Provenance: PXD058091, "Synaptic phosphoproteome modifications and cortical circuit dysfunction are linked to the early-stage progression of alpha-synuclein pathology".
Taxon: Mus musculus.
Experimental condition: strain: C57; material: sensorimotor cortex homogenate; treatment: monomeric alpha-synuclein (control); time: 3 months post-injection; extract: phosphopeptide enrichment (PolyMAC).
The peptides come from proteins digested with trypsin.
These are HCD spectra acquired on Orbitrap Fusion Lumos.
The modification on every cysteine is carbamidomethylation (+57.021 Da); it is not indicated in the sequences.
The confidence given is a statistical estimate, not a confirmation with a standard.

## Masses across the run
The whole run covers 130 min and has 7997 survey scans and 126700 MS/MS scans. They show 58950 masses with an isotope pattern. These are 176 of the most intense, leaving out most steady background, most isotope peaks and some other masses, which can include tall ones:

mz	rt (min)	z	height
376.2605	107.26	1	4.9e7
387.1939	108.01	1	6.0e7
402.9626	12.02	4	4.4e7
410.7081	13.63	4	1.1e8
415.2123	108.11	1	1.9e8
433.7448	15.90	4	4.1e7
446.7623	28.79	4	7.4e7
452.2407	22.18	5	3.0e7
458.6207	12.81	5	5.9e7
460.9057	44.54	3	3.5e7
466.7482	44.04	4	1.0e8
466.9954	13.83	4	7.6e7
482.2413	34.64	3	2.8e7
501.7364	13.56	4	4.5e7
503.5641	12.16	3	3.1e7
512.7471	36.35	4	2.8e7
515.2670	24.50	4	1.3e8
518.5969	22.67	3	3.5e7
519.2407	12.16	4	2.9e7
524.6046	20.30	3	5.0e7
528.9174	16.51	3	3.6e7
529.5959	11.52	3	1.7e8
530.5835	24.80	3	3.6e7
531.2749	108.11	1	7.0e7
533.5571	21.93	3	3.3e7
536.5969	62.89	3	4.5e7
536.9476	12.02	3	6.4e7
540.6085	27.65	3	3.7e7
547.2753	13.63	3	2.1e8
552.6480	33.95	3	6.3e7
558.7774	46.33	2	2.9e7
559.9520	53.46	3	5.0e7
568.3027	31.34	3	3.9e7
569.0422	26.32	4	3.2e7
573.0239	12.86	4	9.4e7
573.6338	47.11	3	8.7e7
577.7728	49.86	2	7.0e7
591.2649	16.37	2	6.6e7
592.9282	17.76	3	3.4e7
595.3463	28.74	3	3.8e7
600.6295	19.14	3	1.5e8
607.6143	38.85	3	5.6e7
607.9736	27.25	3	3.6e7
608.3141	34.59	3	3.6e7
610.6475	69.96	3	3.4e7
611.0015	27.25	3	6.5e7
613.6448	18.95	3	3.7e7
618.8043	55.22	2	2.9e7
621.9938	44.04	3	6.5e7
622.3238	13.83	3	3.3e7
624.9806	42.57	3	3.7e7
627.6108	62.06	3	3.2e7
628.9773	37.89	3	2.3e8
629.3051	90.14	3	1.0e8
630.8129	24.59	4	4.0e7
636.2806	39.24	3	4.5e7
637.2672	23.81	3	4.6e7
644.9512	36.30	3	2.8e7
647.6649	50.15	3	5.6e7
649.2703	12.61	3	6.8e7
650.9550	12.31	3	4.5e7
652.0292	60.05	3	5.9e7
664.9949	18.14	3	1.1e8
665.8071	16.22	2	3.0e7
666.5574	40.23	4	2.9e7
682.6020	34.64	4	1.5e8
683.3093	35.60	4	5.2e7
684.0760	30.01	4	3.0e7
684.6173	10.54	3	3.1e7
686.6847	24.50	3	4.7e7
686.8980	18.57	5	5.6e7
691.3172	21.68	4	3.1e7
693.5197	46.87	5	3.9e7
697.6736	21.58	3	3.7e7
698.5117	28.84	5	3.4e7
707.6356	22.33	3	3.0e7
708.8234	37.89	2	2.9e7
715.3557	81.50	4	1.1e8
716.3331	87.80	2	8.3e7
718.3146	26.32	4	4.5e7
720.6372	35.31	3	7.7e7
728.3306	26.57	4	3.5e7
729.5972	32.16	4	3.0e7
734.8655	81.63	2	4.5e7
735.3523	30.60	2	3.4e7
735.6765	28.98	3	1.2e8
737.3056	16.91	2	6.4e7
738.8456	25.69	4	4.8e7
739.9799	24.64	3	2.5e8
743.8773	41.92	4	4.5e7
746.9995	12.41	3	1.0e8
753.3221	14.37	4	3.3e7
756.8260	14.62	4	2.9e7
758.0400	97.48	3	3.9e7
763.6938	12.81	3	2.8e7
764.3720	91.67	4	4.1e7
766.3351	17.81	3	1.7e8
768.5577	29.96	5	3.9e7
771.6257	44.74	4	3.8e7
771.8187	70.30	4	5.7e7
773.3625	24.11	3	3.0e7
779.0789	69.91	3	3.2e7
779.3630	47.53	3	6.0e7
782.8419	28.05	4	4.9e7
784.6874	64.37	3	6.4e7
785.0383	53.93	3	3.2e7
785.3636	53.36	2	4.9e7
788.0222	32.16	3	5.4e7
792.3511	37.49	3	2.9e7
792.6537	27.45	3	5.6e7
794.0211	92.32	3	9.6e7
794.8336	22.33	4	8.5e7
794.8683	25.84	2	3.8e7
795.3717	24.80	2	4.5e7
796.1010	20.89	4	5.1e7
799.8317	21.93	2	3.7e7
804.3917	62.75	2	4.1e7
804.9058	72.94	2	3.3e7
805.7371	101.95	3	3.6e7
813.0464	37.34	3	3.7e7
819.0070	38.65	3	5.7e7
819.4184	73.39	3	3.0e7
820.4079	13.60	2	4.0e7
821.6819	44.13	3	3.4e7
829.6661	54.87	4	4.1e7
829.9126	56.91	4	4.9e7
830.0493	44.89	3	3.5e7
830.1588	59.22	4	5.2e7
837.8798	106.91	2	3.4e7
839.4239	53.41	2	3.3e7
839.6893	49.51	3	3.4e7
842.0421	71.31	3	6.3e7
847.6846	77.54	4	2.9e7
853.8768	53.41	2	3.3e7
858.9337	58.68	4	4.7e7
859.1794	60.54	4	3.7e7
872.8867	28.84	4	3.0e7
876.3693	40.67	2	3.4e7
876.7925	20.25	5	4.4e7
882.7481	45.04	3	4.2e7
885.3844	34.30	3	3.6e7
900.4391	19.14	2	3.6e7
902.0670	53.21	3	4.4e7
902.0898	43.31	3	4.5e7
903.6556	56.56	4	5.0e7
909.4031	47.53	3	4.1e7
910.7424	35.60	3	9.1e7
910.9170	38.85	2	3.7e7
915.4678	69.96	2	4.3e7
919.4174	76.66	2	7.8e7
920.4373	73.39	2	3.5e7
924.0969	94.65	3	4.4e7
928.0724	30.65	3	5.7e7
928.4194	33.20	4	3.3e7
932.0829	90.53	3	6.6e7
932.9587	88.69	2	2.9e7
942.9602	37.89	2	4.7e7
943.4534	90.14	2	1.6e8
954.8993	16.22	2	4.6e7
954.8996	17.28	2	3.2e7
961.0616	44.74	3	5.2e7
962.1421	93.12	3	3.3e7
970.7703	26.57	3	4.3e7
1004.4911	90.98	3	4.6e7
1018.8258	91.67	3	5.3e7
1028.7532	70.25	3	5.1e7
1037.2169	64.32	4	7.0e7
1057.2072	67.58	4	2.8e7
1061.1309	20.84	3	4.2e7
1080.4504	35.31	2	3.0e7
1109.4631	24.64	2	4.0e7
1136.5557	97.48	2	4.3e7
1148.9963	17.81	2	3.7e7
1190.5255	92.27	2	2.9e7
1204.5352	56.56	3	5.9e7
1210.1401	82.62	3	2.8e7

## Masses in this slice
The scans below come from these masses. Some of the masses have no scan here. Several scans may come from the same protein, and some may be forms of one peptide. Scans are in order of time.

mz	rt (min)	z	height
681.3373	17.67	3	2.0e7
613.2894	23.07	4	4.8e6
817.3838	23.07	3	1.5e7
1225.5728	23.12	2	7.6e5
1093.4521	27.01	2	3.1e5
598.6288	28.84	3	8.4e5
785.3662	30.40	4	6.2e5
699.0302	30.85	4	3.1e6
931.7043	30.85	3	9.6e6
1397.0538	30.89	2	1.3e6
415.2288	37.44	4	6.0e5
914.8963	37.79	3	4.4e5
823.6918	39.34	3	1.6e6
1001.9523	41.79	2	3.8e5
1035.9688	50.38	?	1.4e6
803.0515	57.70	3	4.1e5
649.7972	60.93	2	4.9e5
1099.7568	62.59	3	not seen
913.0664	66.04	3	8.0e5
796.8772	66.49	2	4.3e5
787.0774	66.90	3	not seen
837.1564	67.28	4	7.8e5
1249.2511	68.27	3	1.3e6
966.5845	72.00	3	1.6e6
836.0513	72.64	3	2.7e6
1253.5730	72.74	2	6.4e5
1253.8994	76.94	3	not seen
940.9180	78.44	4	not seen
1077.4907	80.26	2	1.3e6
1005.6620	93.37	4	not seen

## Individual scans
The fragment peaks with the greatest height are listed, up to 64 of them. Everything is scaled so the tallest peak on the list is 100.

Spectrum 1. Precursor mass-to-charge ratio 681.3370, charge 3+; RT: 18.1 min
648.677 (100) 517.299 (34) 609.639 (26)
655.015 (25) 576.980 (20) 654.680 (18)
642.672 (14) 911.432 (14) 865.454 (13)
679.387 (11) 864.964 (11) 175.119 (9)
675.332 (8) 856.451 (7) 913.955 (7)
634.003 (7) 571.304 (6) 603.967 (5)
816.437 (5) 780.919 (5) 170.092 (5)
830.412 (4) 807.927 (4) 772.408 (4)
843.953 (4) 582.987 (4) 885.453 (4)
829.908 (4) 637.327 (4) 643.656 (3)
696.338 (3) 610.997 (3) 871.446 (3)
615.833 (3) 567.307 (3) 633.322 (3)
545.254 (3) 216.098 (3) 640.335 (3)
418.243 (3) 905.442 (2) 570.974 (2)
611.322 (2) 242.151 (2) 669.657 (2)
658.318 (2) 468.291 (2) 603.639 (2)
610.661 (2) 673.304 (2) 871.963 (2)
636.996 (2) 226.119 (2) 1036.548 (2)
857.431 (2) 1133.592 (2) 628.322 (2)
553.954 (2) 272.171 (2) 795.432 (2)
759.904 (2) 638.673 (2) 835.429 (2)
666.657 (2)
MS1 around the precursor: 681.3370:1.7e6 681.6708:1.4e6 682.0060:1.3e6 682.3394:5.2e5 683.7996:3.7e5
Fragment annotation:
  175.119 y1
  216.098 b3
  226.119 PAG internal
  418.243 y7^2
  468.291 y4
  517.299 y9^2
  609.639 y17^3
  633.322 b14-98^2
  648.677 p-98^3
  673.304 b14-18^2
  675.332 p-18^3
  679.387 y6
  780.919 y15-98^2
  816.437 y16-98^2
  829.908 y15^2
  830.412 y15^2 M+1
  864.964 y17-98^2
  885.453 b19-98^2
  905.442 y17-17^2
  911.432 b11-98
  913.955 y17^2
Candidate: GGTPAGSTRGS[Phospho]PTRPNPPVR - likely, 80% or GGTPAGS[Phospho]TRGSPTRPNPPVR - long shot, 5%
Protein: Dihydropyrimidinase-related protein 3 (Dpysl3, Q62188)

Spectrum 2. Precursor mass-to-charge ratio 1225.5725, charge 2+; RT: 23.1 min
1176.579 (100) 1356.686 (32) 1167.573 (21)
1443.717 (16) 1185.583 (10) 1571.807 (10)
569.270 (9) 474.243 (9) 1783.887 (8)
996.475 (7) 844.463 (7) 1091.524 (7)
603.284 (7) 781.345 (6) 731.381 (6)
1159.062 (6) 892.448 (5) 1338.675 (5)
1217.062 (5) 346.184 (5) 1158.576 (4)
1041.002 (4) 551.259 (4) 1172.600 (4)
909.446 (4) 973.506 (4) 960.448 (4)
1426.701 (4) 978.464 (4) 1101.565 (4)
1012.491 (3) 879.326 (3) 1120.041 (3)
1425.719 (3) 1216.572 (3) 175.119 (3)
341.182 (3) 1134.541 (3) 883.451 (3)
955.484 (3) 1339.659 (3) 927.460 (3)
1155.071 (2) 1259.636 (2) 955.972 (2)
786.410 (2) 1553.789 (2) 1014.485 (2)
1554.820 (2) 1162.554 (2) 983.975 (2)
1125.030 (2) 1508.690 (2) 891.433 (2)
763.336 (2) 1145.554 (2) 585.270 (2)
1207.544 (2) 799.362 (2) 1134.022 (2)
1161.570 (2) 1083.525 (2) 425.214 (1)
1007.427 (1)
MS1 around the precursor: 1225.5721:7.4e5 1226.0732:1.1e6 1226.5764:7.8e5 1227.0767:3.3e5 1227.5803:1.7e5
Fragment annotation:
  175.119 y1
  341.182 PDK internal
  346.184 y3
  425.214 b6-18
  474.243 y4
  569.270 b8-98
  585.270 y5-18
  603.284 y5
  731.381 y6
  781.345 b10-98
  786.410 y14^2
  844.463 y7
  879.326 b10
  883.451 y16-18^2
  892.448 y16^2
  909.446 b11-98
  973.506 y8
  983.975 y19-98^2
  996.475 b12-98
  1007.427 b11
  1012.491 y20-98^2
  1041.002 y21-98^2
  1091.524 y22-98^2
  1101.565 y9
  1120.041 y23-98^2
  1172.600 y10
  1176.579 p-98^2
  1216.572 p-18^2
  1217.062 p-17^2
  1259.636 y11
  1338.675 y12-18
  1339.659 y12-17
  1356.686 y12
  1425.719 y13-18
  1426.701 y13-17
  1443.717 y13
  1508.690 b17-98
  1553.789 y14-18
  1571.807 y14
  1783.887 y16
Candidate: LGTGGGGS[Phospho]PDKSPSAQELKEQGNR - near certain, 99%
Protein: E3 ubiquitin-protein ligase CHIP (Stub1, Q9WUD1)

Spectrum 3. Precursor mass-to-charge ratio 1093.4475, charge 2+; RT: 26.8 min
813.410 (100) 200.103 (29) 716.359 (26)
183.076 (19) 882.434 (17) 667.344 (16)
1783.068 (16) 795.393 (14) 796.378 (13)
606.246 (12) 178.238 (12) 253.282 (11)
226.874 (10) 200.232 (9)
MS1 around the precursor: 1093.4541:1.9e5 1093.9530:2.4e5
Fragment annotation:
  183.076 b2-17
  200.103 b2
  606.246 b5
  667.344 PPQTKD internal
  716.359 y6
  795.393 y7-18
  796.378 y7-17
  813.410 y7
  882.434 y8-98
Candidate: AQENYEGGEEVS[Phospho]PPQTKDQ - very likely, 90%
Protein: a variant or close relative of Ubiquitin carboxyl-terminal hydrolase 9X (Usp9x, P70398)

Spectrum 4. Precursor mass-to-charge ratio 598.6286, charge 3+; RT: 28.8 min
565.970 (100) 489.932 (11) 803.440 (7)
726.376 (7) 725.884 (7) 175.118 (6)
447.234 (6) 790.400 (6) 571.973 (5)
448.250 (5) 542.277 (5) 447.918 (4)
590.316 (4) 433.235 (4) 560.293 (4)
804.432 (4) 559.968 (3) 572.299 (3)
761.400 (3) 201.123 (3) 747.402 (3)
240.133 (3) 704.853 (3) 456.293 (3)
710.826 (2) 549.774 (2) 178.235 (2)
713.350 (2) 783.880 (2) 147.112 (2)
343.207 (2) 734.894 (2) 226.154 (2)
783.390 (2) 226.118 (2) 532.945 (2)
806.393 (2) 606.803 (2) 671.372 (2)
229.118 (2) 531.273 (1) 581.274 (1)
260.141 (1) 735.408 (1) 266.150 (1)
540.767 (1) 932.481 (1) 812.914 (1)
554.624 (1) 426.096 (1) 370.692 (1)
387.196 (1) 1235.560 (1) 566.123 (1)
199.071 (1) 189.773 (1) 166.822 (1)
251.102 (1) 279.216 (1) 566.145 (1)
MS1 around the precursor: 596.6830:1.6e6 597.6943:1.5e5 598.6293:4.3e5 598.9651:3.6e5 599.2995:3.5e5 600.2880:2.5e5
Fragment annotation:
  175.118 y1
  201.123 a2
  229.118 b2
  251.102 SY internal
  447.234 b8-98^2
  456.293 y4
  565.970 p-98^3
  671.372 y11^2
  704.853 b13-98^2
  761.400 b14-98^2
  783.390 y13^2
  803.440 y7
  932.481 y8
Candidate: VEGS[Phospho]PRREPSYPALR - near certain, 99%
Protein: Apical junction component 1 homolog (Ajm1, A2AJA9)

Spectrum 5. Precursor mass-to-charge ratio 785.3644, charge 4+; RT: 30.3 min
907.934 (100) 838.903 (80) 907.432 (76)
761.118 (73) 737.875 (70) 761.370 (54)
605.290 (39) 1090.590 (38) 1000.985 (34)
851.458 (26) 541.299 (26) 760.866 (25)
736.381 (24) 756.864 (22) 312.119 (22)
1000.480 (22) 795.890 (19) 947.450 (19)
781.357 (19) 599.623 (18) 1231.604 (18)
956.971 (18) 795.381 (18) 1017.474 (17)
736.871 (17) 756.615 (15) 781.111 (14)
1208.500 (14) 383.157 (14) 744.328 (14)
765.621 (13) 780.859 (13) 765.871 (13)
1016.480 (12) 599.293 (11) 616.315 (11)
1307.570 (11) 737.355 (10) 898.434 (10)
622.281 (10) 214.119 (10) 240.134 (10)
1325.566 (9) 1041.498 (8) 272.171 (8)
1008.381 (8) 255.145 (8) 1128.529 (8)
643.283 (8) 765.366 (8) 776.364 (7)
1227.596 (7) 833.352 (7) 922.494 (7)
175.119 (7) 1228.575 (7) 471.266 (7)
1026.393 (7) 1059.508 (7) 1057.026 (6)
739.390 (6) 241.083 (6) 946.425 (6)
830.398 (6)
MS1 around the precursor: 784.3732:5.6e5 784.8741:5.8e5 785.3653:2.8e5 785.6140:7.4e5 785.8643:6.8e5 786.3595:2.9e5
Fragment annotation:
  175.119 y1
  255.145 y2-17
  272.171 y2
  471.266 y4
  605.290 y16^3
  616.315 y11^2
  643.283 b7-98
  737.875 y13^2
  744.328 b8-98
  760.866 p-98^4
  761.118 p-98^4 M+1
  761.370 p-98^4 M+2
  780.859 p-18^4
  781.111 p-17^4
  781.357 p-17^4 M+1
  795.381 y14^2
  795.890 y14^2 M+1
  830.398 y15-17^2
  838.903 y15^2
  898.434 y16-18^2
  907.432 y16^2
  907.934 y16^2 M+1
  956.971 y17^2
  1000.480 y18^2
  1000.985 y18^2 M+1
  1008.381 b10-18
  1026.393 b10
  1041.498 b11-98
  1057.026 y19^2
  1128.529 b12-98
  1208.500 b12-18
  1227.596 b13-98
  1231.604 y11
  1307.570 b13-18
  1325.566 b13
Candidate: GS[Phospho]ESGRSTPSLSVHSDSRPPSSTYQQAPR - long shot, 30% or GSES[Phospho]GRSTPSLSVHSDSRPPSSTYQQAPR - long shot, 20% or GSESGRST[Phospho]PSLSVHSDSRPPSSTYQQAPR - long shot, 20% or GSESGRS[Phospho]TPSLSVHSDSRPPSSTYQQAPR - long shot, 15%
Protein: Actin-binding LIM protein 2 (Ablim2, Q8BL65)

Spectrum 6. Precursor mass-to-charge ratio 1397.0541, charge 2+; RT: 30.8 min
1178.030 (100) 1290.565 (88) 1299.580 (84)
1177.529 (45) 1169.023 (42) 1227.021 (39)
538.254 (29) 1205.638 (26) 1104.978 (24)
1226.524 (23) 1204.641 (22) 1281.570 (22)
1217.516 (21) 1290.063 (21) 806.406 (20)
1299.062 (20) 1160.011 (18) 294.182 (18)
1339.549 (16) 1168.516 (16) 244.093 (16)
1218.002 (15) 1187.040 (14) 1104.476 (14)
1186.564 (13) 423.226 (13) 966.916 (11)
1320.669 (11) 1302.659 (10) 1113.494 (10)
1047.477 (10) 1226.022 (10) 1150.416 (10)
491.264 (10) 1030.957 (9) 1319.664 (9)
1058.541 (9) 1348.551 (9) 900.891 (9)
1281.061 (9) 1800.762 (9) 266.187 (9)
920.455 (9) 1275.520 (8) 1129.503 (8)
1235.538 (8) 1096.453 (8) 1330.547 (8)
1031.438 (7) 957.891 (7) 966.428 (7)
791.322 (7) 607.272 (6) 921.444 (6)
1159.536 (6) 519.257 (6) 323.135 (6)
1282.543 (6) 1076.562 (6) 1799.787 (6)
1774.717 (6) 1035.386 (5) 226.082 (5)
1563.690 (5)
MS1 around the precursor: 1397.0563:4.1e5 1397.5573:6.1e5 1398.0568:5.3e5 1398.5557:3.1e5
Fragment annotation:
  226.082 b2-18
  244.093 b2
  323.135 b3-18
  519.257 b5-18
  806.406 y7
  920.455 y8
  957.891 y16-98^2
  1058.541 y9-18
  1076.562 y9
  1204.641 y10
  1205.638 y10 M+1
  1217.516 b21-98^2
  1226.524 y21-98^2
  1227.021 y21-98^2 M+1
  1275.520 y21^2
  1302.659 y11-17
  1319.664 y11
  1320.669 y11 M+1
Candidate: ENPPVEDS[Phospho]S[Phospho]DEDDKRNPGNLYDK - very likely, 90%
Protein: Dolichyl-diphosphooligosaccharide--protein glycosyltransferase subunit STT3B (Stt3b, Q3TDQ1)

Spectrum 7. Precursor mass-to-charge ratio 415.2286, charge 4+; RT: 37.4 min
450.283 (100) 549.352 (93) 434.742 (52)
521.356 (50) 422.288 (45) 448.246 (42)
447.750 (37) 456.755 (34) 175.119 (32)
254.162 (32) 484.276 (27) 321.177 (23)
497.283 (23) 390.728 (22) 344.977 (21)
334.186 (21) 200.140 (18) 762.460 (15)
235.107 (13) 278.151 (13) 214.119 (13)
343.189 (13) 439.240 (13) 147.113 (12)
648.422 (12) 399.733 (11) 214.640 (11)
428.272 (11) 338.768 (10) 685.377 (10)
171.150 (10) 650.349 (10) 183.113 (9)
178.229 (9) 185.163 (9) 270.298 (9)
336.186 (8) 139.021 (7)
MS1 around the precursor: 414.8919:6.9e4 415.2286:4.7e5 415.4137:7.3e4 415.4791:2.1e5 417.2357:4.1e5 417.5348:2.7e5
Fragment annotation:
  175.119 y1
  214.119 VN internal
  214.640 y3^2
  254.162 b2
  334.186 b3-17
  343.189 y6-98^2
  399.733 y7-98^2
  422.288 a4
  428.272 y3
  450.283 b4
  456.755 y8-98^2
  521.356 a5
  549.352 b5
  648.422 b6
  685.377 y6-98
  762.460 b7
Candidate: RPPVVVNLSTS[Phospho]PRR - likely, 70% or RPPVVVNLS[Phospho]TSPRR - long shot, 20% or RPPVVVNLST[Phospho]SPRR - long shot, 10%
Protein: Apical junction component 1 homolog (Ajm1, A2AJA9)

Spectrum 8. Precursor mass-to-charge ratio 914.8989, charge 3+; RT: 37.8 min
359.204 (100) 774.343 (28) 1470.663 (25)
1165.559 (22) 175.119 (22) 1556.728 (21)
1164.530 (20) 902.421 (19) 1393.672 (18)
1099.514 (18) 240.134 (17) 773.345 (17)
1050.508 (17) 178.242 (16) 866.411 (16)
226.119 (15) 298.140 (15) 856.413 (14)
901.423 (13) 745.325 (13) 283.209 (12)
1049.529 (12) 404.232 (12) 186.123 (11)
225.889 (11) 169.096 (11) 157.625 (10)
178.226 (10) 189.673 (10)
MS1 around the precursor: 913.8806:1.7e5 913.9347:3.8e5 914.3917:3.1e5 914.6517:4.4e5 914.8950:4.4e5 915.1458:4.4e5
Fragment annotation: no ion series assigned
Candidate: no peptide assigned

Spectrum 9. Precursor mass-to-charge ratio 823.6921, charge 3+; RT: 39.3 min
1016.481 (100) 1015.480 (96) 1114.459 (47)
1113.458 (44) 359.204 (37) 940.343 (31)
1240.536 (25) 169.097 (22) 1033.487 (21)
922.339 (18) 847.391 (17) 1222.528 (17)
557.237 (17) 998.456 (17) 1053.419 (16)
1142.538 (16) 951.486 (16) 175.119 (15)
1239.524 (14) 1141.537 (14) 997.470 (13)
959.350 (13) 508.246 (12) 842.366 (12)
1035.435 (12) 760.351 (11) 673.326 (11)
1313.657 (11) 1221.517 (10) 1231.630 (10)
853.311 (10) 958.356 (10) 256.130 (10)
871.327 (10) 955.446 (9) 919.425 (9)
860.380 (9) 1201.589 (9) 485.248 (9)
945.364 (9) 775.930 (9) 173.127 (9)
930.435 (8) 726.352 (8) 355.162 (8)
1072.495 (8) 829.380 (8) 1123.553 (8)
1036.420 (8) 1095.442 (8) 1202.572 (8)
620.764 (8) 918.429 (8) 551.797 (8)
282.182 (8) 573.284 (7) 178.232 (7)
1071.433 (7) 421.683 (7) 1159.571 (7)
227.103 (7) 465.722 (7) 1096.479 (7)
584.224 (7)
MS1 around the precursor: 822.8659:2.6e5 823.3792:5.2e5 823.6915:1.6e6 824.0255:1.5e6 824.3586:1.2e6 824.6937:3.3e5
Fragment annotation:
  169.097 PA internal
  175.119 y1
  256.130 PAS internal
  359.204 y3
  485.248 y5-98
  508.246 y11-98^2
  557.237 y11^2
  620.764 b11-17^2
  673.326 y7-98
  760.351 y8-98
  847.391 y9-98
  853.311 b7-18
  860.380 b8-98
  871.327 b7
  918.429 y10-98
  940.343 b8-18
  945.364 y9
  958.356 b8
  1015.480 y11-98
  1016.481 y11-98 M+1
  1053.419 b9-18
  1071.433 b9
  1095.442 y11-18
  1113.458 y11
  1114.459 y11 M+1
  1159.571 b11-98
  1201.589 y13-98
  1239.524 b11-18
Candidate: ETRTS[Phospho]SESIVSVPASSTSGS[Phospho]PSR - long shot, 35% or ET[Phospho]RTSSESIVSVPASSTSGS[Phospho]PSR - long shot, 20% or ETRT[Phospho]SSESIVSVPASSTSGS[Phospho]PSR - long shot, 20% or ETRTSS[Phospho]ESIVSVPASSTSGS[Phospho]PSR - long shot, 10%
Protein: Actin-binding LIM protein 2 (Ablim2, Q8BL65)

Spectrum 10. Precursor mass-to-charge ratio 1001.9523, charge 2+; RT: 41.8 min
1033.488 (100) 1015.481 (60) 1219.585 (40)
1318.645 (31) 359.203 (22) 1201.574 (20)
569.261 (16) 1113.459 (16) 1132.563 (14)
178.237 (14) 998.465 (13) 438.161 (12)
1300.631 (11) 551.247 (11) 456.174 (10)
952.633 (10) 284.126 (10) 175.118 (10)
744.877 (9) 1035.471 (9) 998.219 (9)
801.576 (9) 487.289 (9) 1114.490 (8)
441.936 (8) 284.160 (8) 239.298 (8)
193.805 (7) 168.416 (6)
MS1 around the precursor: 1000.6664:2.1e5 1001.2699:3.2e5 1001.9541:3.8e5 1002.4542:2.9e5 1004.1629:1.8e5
Fragment annotation:
  175.118 y1
  284.160 SVP internal
  359.203 y3
  1015.481 y11-18
  1033.488 y11
  1132.563 y12
  1201.574 y13-18
  1219.585 y13
  1318.645 y14
Candidate: TS[Phospho]SESIVSVPASSTSGSPSR - long shot, 25% or TSS[Phospho]ESIVSVPASSTSGSPSR - long shot, 25% or TSSES[Phospho]IVSVPASSTSGSPSR - long shot, 20% or T[Phospho]SSESIVSVPASSTSGSPSR - long shot, 15%
Protein: Actin-binding LIM protein 2 (Ablim2, Q8BL65)

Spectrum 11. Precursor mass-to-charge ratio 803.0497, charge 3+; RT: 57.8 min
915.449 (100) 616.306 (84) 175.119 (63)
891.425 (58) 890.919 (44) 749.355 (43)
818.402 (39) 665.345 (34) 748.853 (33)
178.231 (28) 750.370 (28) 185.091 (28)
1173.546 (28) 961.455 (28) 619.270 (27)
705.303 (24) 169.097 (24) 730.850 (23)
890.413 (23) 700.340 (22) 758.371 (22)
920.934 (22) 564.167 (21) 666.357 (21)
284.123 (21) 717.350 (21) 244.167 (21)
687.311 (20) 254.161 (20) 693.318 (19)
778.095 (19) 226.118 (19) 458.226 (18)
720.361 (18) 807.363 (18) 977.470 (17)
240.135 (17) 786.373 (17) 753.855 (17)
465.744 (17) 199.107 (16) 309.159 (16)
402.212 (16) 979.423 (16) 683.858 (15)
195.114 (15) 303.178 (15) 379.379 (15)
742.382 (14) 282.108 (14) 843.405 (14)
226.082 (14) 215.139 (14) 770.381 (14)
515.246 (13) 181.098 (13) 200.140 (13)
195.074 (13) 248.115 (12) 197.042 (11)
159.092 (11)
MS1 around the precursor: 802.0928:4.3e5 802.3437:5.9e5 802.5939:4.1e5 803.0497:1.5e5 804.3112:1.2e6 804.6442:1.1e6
Fragment annotation:
  175.119 y1
  303.178 y2
  458.226 y8^2
  616.306 y5
  619.270 b5-18
  717.350 y6
  750.370 b6
  818.402 y7
  915.449 y8
Candidate: ETDKYIKEFGS[Phospho]LPTTPSEQR selected as M+1 - likely, 80% or ET[Phospho]DKYIKEFGSLPTTPSEQR selected as M+1 - long shot, 5%
Protein: Syntaxin-7 (Stx7, O70439)

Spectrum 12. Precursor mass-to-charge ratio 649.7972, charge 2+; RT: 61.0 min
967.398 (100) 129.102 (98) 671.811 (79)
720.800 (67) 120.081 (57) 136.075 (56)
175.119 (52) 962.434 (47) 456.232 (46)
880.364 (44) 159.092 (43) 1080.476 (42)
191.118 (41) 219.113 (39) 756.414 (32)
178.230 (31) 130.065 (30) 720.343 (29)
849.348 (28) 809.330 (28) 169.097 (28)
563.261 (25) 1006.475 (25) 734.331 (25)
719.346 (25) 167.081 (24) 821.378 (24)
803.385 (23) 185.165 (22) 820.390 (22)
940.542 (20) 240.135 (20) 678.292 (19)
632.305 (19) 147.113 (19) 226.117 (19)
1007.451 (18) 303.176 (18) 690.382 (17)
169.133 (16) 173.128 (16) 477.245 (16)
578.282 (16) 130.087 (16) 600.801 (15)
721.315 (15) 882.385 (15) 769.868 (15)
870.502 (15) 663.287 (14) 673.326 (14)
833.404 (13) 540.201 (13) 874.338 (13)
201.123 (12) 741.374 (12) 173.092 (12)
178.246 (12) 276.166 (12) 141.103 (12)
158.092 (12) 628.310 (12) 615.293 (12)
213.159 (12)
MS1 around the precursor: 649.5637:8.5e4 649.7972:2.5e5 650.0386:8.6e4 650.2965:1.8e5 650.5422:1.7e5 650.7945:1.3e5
Fragment annotation:
  120.081 immonium F
  158.092 y1-17
  175.119 y1
  191.118 a2
  219.113 b2
  303.176 y2
  563.261 y4
  678.292 y5
  809.330 y6
  880.364 y7
  967.398 y8
  1080.476 y9
Candidate: FALSAMDMEQR - near certain, 99%
Protein: Glutaminase kidney isoform, mitochondrial (Gls, D3Z7P3)

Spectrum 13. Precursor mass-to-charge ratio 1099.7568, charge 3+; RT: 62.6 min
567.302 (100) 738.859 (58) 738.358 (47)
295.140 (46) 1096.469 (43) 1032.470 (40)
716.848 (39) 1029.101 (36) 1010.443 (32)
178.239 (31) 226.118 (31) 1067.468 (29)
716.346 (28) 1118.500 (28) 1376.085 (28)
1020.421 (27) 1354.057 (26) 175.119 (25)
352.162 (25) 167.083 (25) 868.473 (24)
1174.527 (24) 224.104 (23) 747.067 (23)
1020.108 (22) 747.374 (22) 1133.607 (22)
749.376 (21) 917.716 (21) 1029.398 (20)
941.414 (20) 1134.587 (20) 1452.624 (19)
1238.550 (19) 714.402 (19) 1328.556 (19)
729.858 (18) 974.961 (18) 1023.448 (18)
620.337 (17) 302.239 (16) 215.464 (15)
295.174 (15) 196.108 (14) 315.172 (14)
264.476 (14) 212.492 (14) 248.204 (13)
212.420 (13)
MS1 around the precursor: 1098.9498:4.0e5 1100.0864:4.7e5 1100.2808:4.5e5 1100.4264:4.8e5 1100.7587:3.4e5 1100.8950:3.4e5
Fragment annotation:
  175.119 y1
  226.118 b3
  352.162 b5-98
  567.302 y10^2
  620.337 y6
  738.358 y14-98^2
  738.859 y14-98^2 M+1
  749.376 y7
  1023.448 y18^2
  1133.607 y10
Candidate: GPAGS[Phospho]PCEEGDDVEEDGT[Phospho]SDLRDEASSVTR - toss-up, 50% or GPAGS[Phospho]PCEEGDDVEEDGTS[Phospho]DLRDEASSVTR - long shot, 35%
Protein: Zinc finger CCCH domain-containing protein 18 (Zc3h18, Q0P678)

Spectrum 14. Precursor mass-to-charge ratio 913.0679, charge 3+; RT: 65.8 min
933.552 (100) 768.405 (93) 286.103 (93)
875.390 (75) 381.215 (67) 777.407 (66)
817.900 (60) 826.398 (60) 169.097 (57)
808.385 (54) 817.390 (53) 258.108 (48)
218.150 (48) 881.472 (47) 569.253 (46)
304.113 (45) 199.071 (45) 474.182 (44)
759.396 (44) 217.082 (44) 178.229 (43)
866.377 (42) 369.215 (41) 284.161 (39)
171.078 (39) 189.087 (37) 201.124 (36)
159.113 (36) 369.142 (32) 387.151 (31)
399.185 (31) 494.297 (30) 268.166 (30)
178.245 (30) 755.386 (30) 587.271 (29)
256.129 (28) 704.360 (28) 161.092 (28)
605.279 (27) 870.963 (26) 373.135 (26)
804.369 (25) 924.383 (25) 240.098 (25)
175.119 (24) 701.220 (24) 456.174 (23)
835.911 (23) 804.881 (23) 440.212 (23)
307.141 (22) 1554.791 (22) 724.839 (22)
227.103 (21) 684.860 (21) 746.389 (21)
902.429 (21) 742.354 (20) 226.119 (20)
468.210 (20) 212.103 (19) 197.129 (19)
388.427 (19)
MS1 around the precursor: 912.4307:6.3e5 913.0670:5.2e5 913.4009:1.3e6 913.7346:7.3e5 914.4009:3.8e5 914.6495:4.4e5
Fragment annotation:
  161.092 a2
  171.078 b2-18
  189.087 b2
  201.124 y2-17
  218.150 y2
  256.129 PAS internal
  258.108 b3-18
  268.166 VPA internal
  284.161 SVP internal
  286.103 SSE-18 internal
  304.113 SSE internal
  381.215 y3
  387.151 b4-18
  474.182 b5-18
  494.297 y4
  587.271 b6-18
  605.279 b6
  875.390 y16-98^2
  924.383 y16^2
  933.552 y8
Candidate: TSSESIVSVPASS[Phospho]T[Phospho]SGS[Phospho]PSRVIYAK - long shot, 20% or TSSESIVSVPAS[Phospho]S[Phospho]TSGS[Phospho]PSRVIYAK - long shot, 20% or TSSESIVSVPAS[Phospho]ST[Phospho]SGS[Phospho]PSRVIYAK - long shot, 20% or TSSESIVSVPAS[Phospho]S[Phospho]TS[Phospho]GSPSRVIYAK - long shot, 5%
Protein: Actin-binding LIM protein 2 (Ablim2, Q8BL65), if the peptide is right

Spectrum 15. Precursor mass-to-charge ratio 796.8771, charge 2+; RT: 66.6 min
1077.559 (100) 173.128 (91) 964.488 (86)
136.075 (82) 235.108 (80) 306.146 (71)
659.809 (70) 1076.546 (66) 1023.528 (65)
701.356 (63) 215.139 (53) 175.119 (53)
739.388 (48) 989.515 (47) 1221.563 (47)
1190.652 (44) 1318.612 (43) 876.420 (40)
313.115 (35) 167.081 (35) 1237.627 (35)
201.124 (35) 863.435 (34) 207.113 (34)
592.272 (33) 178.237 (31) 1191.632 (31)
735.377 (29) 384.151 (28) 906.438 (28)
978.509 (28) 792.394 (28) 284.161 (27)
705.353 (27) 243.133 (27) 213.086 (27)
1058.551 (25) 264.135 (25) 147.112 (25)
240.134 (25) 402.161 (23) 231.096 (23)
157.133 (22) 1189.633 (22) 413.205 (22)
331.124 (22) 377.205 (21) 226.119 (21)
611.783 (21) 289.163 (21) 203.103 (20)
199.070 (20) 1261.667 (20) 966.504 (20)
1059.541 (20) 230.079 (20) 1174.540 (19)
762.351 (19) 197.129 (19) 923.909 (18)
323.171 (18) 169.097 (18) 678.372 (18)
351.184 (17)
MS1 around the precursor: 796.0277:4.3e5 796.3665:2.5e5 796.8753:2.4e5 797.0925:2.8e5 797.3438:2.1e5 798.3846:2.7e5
Fragment annotation:
  136.075 immonium Y
  147.112 y1
  207.113 a2
  235.108 b2
  306.146 b3
  377.205 y3
  678.372 y6
  876.420 y8-98
  989.515 y9-98
  1076.546 y10-98
  1174.540 y10
  1189.633 y11-98
Candidate: YAALSLS[Phospho]ETSLTEK - very likely, 90%
Protein: Apical junction component 1 homolog (Ajm1, A2AJA9)

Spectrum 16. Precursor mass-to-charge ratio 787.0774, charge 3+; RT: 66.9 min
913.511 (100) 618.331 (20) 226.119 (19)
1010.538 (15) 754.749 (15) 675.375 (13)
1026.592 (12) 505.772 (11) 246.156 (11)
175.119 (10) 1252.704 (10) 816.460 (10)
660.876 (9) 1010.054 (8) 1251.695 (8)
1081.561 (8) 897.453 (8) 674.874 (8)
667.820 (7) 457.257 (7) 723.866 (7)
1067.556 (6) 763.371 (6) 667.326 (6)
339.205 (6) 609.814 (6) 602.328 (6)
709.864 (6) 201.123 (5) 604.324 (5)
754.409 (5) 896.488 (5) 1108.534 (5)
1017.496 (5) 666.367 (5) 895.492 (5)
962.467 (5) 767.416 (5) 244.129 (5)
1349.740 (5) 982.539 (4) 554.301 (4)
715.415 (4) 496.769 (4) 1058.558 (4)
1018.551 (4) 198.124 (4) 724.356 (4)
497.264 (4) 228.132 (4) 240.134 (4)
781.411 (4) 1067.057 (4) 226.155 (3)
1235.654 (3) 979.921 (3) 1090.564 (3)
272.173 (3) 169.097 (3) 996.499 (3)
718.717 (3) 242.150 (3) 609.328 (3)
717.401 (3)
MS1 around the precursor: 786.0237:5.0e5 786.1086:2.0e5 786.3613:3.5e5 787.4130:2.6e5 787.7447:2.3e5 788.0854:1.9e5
Fragment annotation: no ion series assigned
Candidate: no confident match

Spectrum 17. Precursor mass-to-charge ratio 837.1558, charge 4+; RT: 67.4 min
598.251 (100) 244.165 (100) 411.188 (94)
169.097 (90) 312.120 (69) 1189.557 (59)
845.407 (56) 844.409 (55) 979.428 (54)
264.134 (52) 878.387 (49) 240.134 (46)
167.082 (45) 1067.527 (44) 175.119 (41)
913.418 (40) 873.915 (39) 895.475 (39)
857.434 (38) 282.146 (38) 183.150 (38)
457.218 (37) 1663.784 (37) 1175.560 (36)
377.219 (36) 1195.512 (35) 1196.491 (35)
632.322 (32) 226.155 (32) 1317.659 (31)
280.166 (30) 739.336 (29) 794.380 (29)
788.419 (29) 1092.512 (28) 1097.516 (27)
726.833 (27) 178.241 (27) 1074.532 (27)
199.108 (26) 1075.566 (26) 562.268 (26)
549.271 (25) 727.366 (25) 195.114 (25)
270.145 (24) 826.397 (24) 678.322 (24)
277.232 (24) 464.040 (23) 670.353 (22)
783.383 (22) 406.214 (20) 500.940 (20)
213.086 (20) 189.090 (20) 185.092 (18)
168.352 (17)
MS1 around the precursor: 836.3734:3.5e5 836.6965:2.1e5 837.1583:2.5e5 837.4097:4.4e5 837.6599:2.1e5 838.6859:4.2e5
Fragment annotation:
  175.119 y1
  199.108 b2
  264.134 PPS-18 internal
  270.145 b3
  282.146 PPS internal
  411.188 y7^2
  678.322 b14-98^2
  726.833 b15-98^2
  783.383 y15-18^2
  878.387 y8
  979.428 y9
  1067.527 b11-18
  1092.512 y10
  1189.557 y11
Candidate: TPASSSETARPSNS[Phospho]PPLPPSLPLTGTAEEESR selected as M+2 - long shot, 25% or TPAS[Phospho]SSETARPSNSPPLPPSLPLTGTAEEESR selected as M+2 - long shot, 15% or TPASSS[Phospho]ETARPSNSPPLPPSLPLTGTAEEESR selected as M+2 - long shot, 15% or TPASS[Phospho]SETARPSNSPPLPPSLPLTGTAEEESR selected as M+2 - long shot, 15%
Protein: Echinoderm microtubule-associated protein-like 4 (Eml4, Q3UMY5), if the peptide is right

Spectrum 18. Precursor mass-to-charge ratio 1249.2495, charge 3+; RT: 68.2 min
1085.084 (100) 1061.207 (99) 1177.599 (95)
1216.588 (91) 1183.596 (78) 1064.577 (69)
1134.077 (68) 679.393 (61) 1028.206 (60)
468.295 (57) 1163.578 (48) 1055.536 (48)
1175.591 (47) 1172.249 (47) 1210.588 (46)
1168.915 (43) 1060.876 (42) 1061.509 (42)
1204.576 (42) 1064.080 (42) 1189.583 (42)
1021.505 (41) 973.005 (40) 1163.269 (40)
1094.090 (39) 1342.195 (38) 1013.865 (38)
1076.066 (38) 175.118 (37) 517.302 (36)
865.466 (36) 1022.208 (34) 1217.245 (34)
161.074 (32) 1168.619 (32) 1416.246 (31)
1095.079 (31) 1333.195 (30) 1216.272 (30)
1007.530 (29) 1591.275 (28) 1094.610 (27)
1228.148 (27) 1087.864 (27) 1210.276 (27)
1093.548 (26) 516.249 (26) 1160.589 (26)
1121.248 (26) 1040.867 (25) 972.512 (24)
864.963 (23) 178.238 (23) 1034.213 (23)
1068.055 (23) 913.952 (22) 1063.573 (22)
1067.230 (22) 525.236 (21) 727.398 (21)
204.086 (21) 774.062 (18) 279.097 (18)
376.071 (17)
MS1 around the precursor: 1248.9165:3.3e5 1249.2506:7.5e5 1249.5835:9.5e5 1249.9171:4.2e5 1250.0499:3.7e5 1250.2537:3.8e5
Fragment annotation:
  161.074 a2
  175.118 y1
  468.295 y4
  517.302 y9^2
  679.393 y6
  864.963 y17-98^2
  865.466 y17-98^2 M+1
  913.952 y17^2
  972.512 y20-98^2
  973.005 y20-98^2 M+1
  1021.505 y20^2
  1085.084 y22-98^2
  1134.077 y22^2
  1175.591 y23-98^2
  1216.272 p-98^3
  1333.195 y26-98^2
Candidate: GMYDGPVFDLTTT[Phospho]PKGGTPAGSTRGS[Phospho]PTRPNPPVR selected as M+1 - toss-up, 50% or GMYDGPVFDLT[Phospho]TTPKGGTPAGSTRGS[Phospho]PTRPNPPVR selected as M+1 - long shot, 10% or GMY[Phospho]DGPVFDLTTTPKGGTPAGSTRGS[Phospho]PTRPNPPVR selected as M+1 - long shot, 10% or GMYDGPVFDLTTT[Phospho]PKGGTPAGS[Phospho]TRGSPTRPNPPVR selected as M+1 - long shot, 5%
Protein: Dihydropyrimidinase-related protein 3 (Dpysl3, Q62188), if the peptide is right

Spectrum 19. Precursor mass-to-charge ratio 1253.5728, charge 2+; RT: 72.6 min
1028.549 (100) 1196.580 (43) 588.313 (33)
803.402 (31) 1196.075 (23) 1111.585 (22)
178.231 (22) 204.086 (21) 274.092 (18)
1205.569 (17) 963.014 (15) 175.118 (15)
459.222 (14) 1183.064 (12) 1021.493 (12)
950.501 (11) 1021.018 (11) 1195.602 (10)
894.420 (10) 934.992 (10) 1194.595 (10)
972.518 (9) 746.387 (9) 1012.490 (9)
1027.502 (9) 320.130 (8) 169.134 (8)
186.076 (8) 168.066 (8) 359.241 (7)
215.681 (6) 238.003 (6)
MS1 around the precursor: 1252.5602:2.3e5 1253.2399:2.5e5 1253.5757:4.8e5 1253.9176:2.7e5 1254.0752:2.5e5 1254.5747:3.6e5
Fragment annotation:
  175.118 y1
  459.222 PVFD internal
  588.313 y6
  746.387 y8
  803.402 y9
  1028.549 y11
  1111.585 y12-98
Candidate: GMYDGPVFDLTTT[Phospho]PKGGTPAGSTR - very likely, 85%
Protein: Dihydropyrimidinase-related protein 3 (Dpysl3, Q62188)

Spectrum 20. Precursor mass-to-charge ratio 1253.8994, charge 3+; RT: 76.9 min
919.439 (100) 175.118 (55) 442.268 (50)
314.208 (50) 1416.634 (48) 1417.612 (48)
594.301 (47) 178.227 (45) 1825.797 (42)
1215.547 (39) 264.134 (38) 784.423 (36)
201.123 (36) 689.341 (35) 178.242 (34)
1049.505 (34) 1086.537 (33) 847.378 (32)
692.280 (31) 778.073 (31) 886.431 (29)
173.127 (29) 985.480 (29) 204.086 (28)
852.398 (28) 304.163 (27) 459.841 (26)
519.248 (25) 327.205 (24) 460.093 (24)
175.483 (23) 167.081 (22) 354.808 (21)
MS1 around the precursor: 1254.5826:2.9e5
Fragment annotation:
  175.118 y1
  304.163 y2
  689.341 b6
  919.439 y16^2
  985.480 y8
  1086.537 y9
  1215.547 y10
  1416.634 y12
Candidate: RPYTGNPQYTYNNWS[Phospho]PPVQSNETSNGYFLER - long shot, 30% or RPYTGNPQY[Phospho]TYNNWSPPVQSNETSNGYFLER - long shot, 30% or RPYTGNPQYTY[Phospho]NNWSPPVQSNETSNGYFLER - long shot, 20% or RPYTGNPQYT[Phospho]YNNWSPPVQSNETSNGYFLER - long shot, 10%
Protein: Ubiquitin carboxyl-terminal hydrolase 9X (Usp9x, P70398)

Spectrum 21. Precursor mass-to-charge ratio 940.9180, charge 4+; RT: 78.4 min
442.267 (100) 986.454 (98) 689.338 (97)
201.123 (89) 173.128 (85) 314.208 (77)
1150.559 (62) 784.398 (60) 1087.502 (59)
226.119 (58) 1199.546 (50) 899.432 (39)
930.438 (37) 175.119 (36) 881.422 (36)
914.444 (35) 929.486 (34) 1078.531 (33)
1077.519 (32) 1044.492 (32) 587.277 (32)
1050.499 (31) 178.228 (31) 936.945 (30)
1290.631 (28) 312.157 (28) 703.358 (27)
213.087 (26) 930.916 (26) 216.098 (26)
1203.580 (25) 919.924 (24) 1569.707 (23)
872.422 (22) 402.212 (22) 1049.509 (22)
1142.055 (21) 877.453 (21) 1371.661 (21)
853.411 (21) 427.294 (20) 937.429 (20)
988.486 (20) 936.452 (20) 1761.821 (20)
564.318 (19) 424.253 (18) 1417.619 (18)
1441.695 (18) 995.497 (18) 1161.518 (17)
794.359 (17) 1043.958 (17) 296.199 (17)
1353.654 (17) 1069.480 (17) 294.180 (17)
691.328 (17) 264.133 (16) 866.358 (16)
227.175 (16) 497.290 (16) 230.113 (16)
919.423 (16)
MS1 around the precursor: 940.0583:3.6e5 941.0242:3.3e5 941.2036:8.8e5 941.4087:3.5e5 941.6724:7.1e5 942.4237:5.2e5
Fragment annotation:
  175.119 y1
  294.180 PPV internal
  564.318 y4
  689.338 b6
  784.398 y6
  881.422 y7-18
  899.432 y7
  914.444 b8
  919.924 y16^2
  986.454 y8
  1049.509 a9
  1069.480 y9-18
  1077.519 b9
  1078.531 b9 M+1
  1087.502 y9
  1161.518 b10-17
  1417.619 y12
  1569.707 b13
Candidate: RPYTGNPQYTYNNWS[Phospho]PPVQSNETSN[Deamidated]GYFLER - very likely, 90%
Protein: Ubiquitin carboxyl-terminal hydrolase 9X (Usp9x, P70398)

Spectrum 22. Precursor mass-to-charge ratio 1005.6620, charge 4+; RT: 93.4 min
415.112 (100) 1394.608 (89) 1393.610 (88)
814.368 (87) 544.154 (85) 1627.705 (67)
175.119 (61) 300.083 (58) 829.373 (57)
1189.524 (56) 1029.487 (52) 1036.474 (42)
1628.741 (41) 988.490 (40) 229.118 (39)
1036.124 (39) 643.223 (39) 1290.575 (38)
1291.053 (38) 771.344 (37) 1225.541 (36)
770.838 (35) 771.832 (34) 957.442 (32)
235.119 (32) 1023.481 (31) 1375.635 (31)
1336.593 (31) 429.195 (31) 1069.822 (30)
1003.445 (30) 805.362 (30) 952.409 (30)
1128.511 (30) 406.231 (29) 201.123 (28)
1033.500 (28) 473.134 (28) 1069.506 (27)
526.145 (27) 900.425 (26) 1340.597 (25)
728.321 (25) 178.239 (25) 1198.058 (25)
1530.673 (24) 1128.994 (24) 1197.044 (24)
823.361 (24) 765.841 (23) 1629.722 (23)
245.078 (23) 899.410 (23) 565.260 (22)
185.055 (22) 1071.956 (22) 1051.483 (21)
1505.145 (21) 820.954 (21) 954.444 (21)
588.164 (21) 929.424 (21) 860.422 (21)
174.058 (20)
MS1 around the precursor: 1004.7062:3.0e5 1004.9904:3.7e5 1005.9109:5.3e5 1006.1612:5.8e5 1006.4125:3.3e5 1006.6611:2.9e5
Fragment annotation:
  174.058 b1
  175.119 y1
  473.134 b4-98
  565.260 y5
  588.164 b5-98
  728.321 y6
  765.841 y13^2
  805.362 y14-18^2
  814.368 y14^2
  829.373 y7
  899.410 y16^2
  1029.487 y9
  1036.124 y28^3
  1071.956 y19^2
  1128.511 y20^2
  1189.524 y10
  1197.044 y21^2
  1225.541 y22^2
  1336.593 y11
  1393.610 y12
  1394.608 y12 M+1
  1530.673 y13
  1627.705 y14
Candidate: [Acetyl]-MDS[Phospho]DDEVVEEAVEGHLDDDGLPHGFCTVTYSSTDR - near certain, 99%
Protein: Histone-lysine N-methyltransferase SETD7 (Setd7, Q8VHL1)

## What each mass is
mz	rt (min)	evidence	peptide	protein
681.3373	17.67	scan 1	GGTPAGSTRGS[Phospho]PTRPNPPVR (site uncertain)	Dpysl3
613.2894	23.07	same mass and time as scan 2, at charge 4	LGTGGGGS[Phospho]PDKSPSAQELKEQGNR	Stub1
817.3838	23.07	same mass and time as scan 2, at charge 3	LGTGGGGS[Phospho]PDKSPSAQELKEQGNR	Stub1
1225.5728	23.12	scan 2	LGTGGGGS[Phospho]PDKSPSAQELKEQGNR	Stub1
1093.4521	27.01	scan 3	AQENYEGGEEVS[Phospho]PPQTKDQ	a variant or close relative of Usp9x
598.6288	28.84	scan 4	VEGS[Phospho]PRREPSYPALR	Ajm1
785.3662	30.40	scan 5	GS[Phospho]ESGRSTPSLSVHSDSRPPSSTYQQAPR (site uncertain)	Ablim2
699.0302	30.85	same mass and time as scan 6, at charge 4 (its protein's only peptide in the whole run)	ENPPVEDS[Phospho]S[Phospho]DEDDKRNPGNLYDK	Stt3b (rests on one peptide)
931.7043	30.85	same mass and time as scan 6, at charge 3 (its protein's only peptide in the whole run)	ENPPVEDS[Phospho]S[Phospho]DEDDKRNPGNLYDK	Stt3b (rests on one peptide)
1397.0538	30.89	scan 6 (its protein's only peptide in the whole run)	ENPPVEDS[Phospho]S[Phospho]DEDDKRNPGNLYDK	Stt3b (rests on one peptide)
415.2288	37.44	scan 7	RPPVVVNLSTS[Phospho]PRR (site uncertain)	Ajm1
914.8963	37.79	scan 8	unlabelled	-
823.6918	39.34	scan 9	ETRTS[Phospho]SESIVSVPASSTSGS[Phospho]PSR (site uncertain)	Ablim2
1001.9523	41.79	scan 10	TS[Phospho]SESIVSVPASSTSGSPSR (site uncertain)	Ablim2
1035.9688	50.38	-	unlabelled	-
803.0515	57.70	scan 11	ETDKYIKEFGS[Phospho]LPTTPSEQR selected as M+1 (site uncertain)	Stx7
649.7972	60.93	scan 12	FALSAMDMEQR	Gls
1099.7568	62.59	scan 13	GPAGS[Phospho]PCEEGDDVEEDGT[Phospho]SDLRDEASSVTR (site uncertain)	Zc3h18
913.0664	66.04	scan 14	TSSESIVSVPASS[Phospho]T[Phospho]SGS[Phospho]PSRVIYAK (only a guess)	Ablim2, if the peptide is right
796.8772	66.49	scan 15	YAALSLS[Phospho]ETSLTEK	Ajm1
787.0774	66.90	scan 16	unlabelled	-
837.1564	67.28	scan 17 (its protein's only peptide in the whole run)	TPASSSETARPSNS[Phospho]PPLPPSLPLTGTAEEESR selected as M+2 (only a guess)	Eml4, if the peptide is right (rests on one peptide)
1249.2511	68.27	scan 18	GMYDGPVFDLTTT[Phospho]PKGGTPAGSTRGS[Phospho]PTRPNPPVR selected as M+1 (uncertain)	Dpysl3, if the peptide is right
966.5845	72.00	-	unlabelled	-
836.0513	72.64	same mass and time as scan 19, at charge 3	GMYDGPVFDLTTT[Phospho]PKGGTPAGSTR	Dpysl3
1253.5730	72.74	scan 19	GMYDGPVFDLTTT[Phospho]PKGGTPAGSTR	Dpysl3
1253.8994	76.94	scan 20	RPYTGNPQYTYNNWS[Phospho]PPVQSNETSNGYFLER (site uncertain)	Usp9x
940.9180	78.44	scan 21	RPYTGNPQYTYNNWS[Phospho]PPVQSNETSN[Deamidated]GYFLER	Usp9x
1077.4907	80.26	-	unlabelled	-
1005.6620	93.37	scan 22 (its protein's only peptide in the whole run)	[Acetyl]-MDS[Phospho]DDEVVEEAVEGHLDDDGLPHGFCTVTYSSTDR	Setd7 (rests on one peptide)

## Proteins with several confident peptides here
- Scans 1 and 19: 2 peptides of Dihydropyrimidinase-related protein 3 (Dpysl3, Q62188). These scans cover residues 497-531 of its 570 residues. Scan 18 may belong here too.
- Scans 3, 20 and 21: 2 peptides of Ubiquitin carboxyl-terminal hydrolase 9X (Usp9x, P70398) or of its close relatives.
- Scans 4, 7 and 15: 3 peptides of Apical junction component 1 homolog (Ajm1, A2AJA9). These scans cover residues 126-140 and 489-516 of its 974 residues.
- Scans 5, 9 and 10: 3 peptides of Actin-binding LIM protein 2 (Ablim2, Q8BL65). These scans cover residues 275-297 and 391-419 of its 612 residues. Scan 14 may belong here too.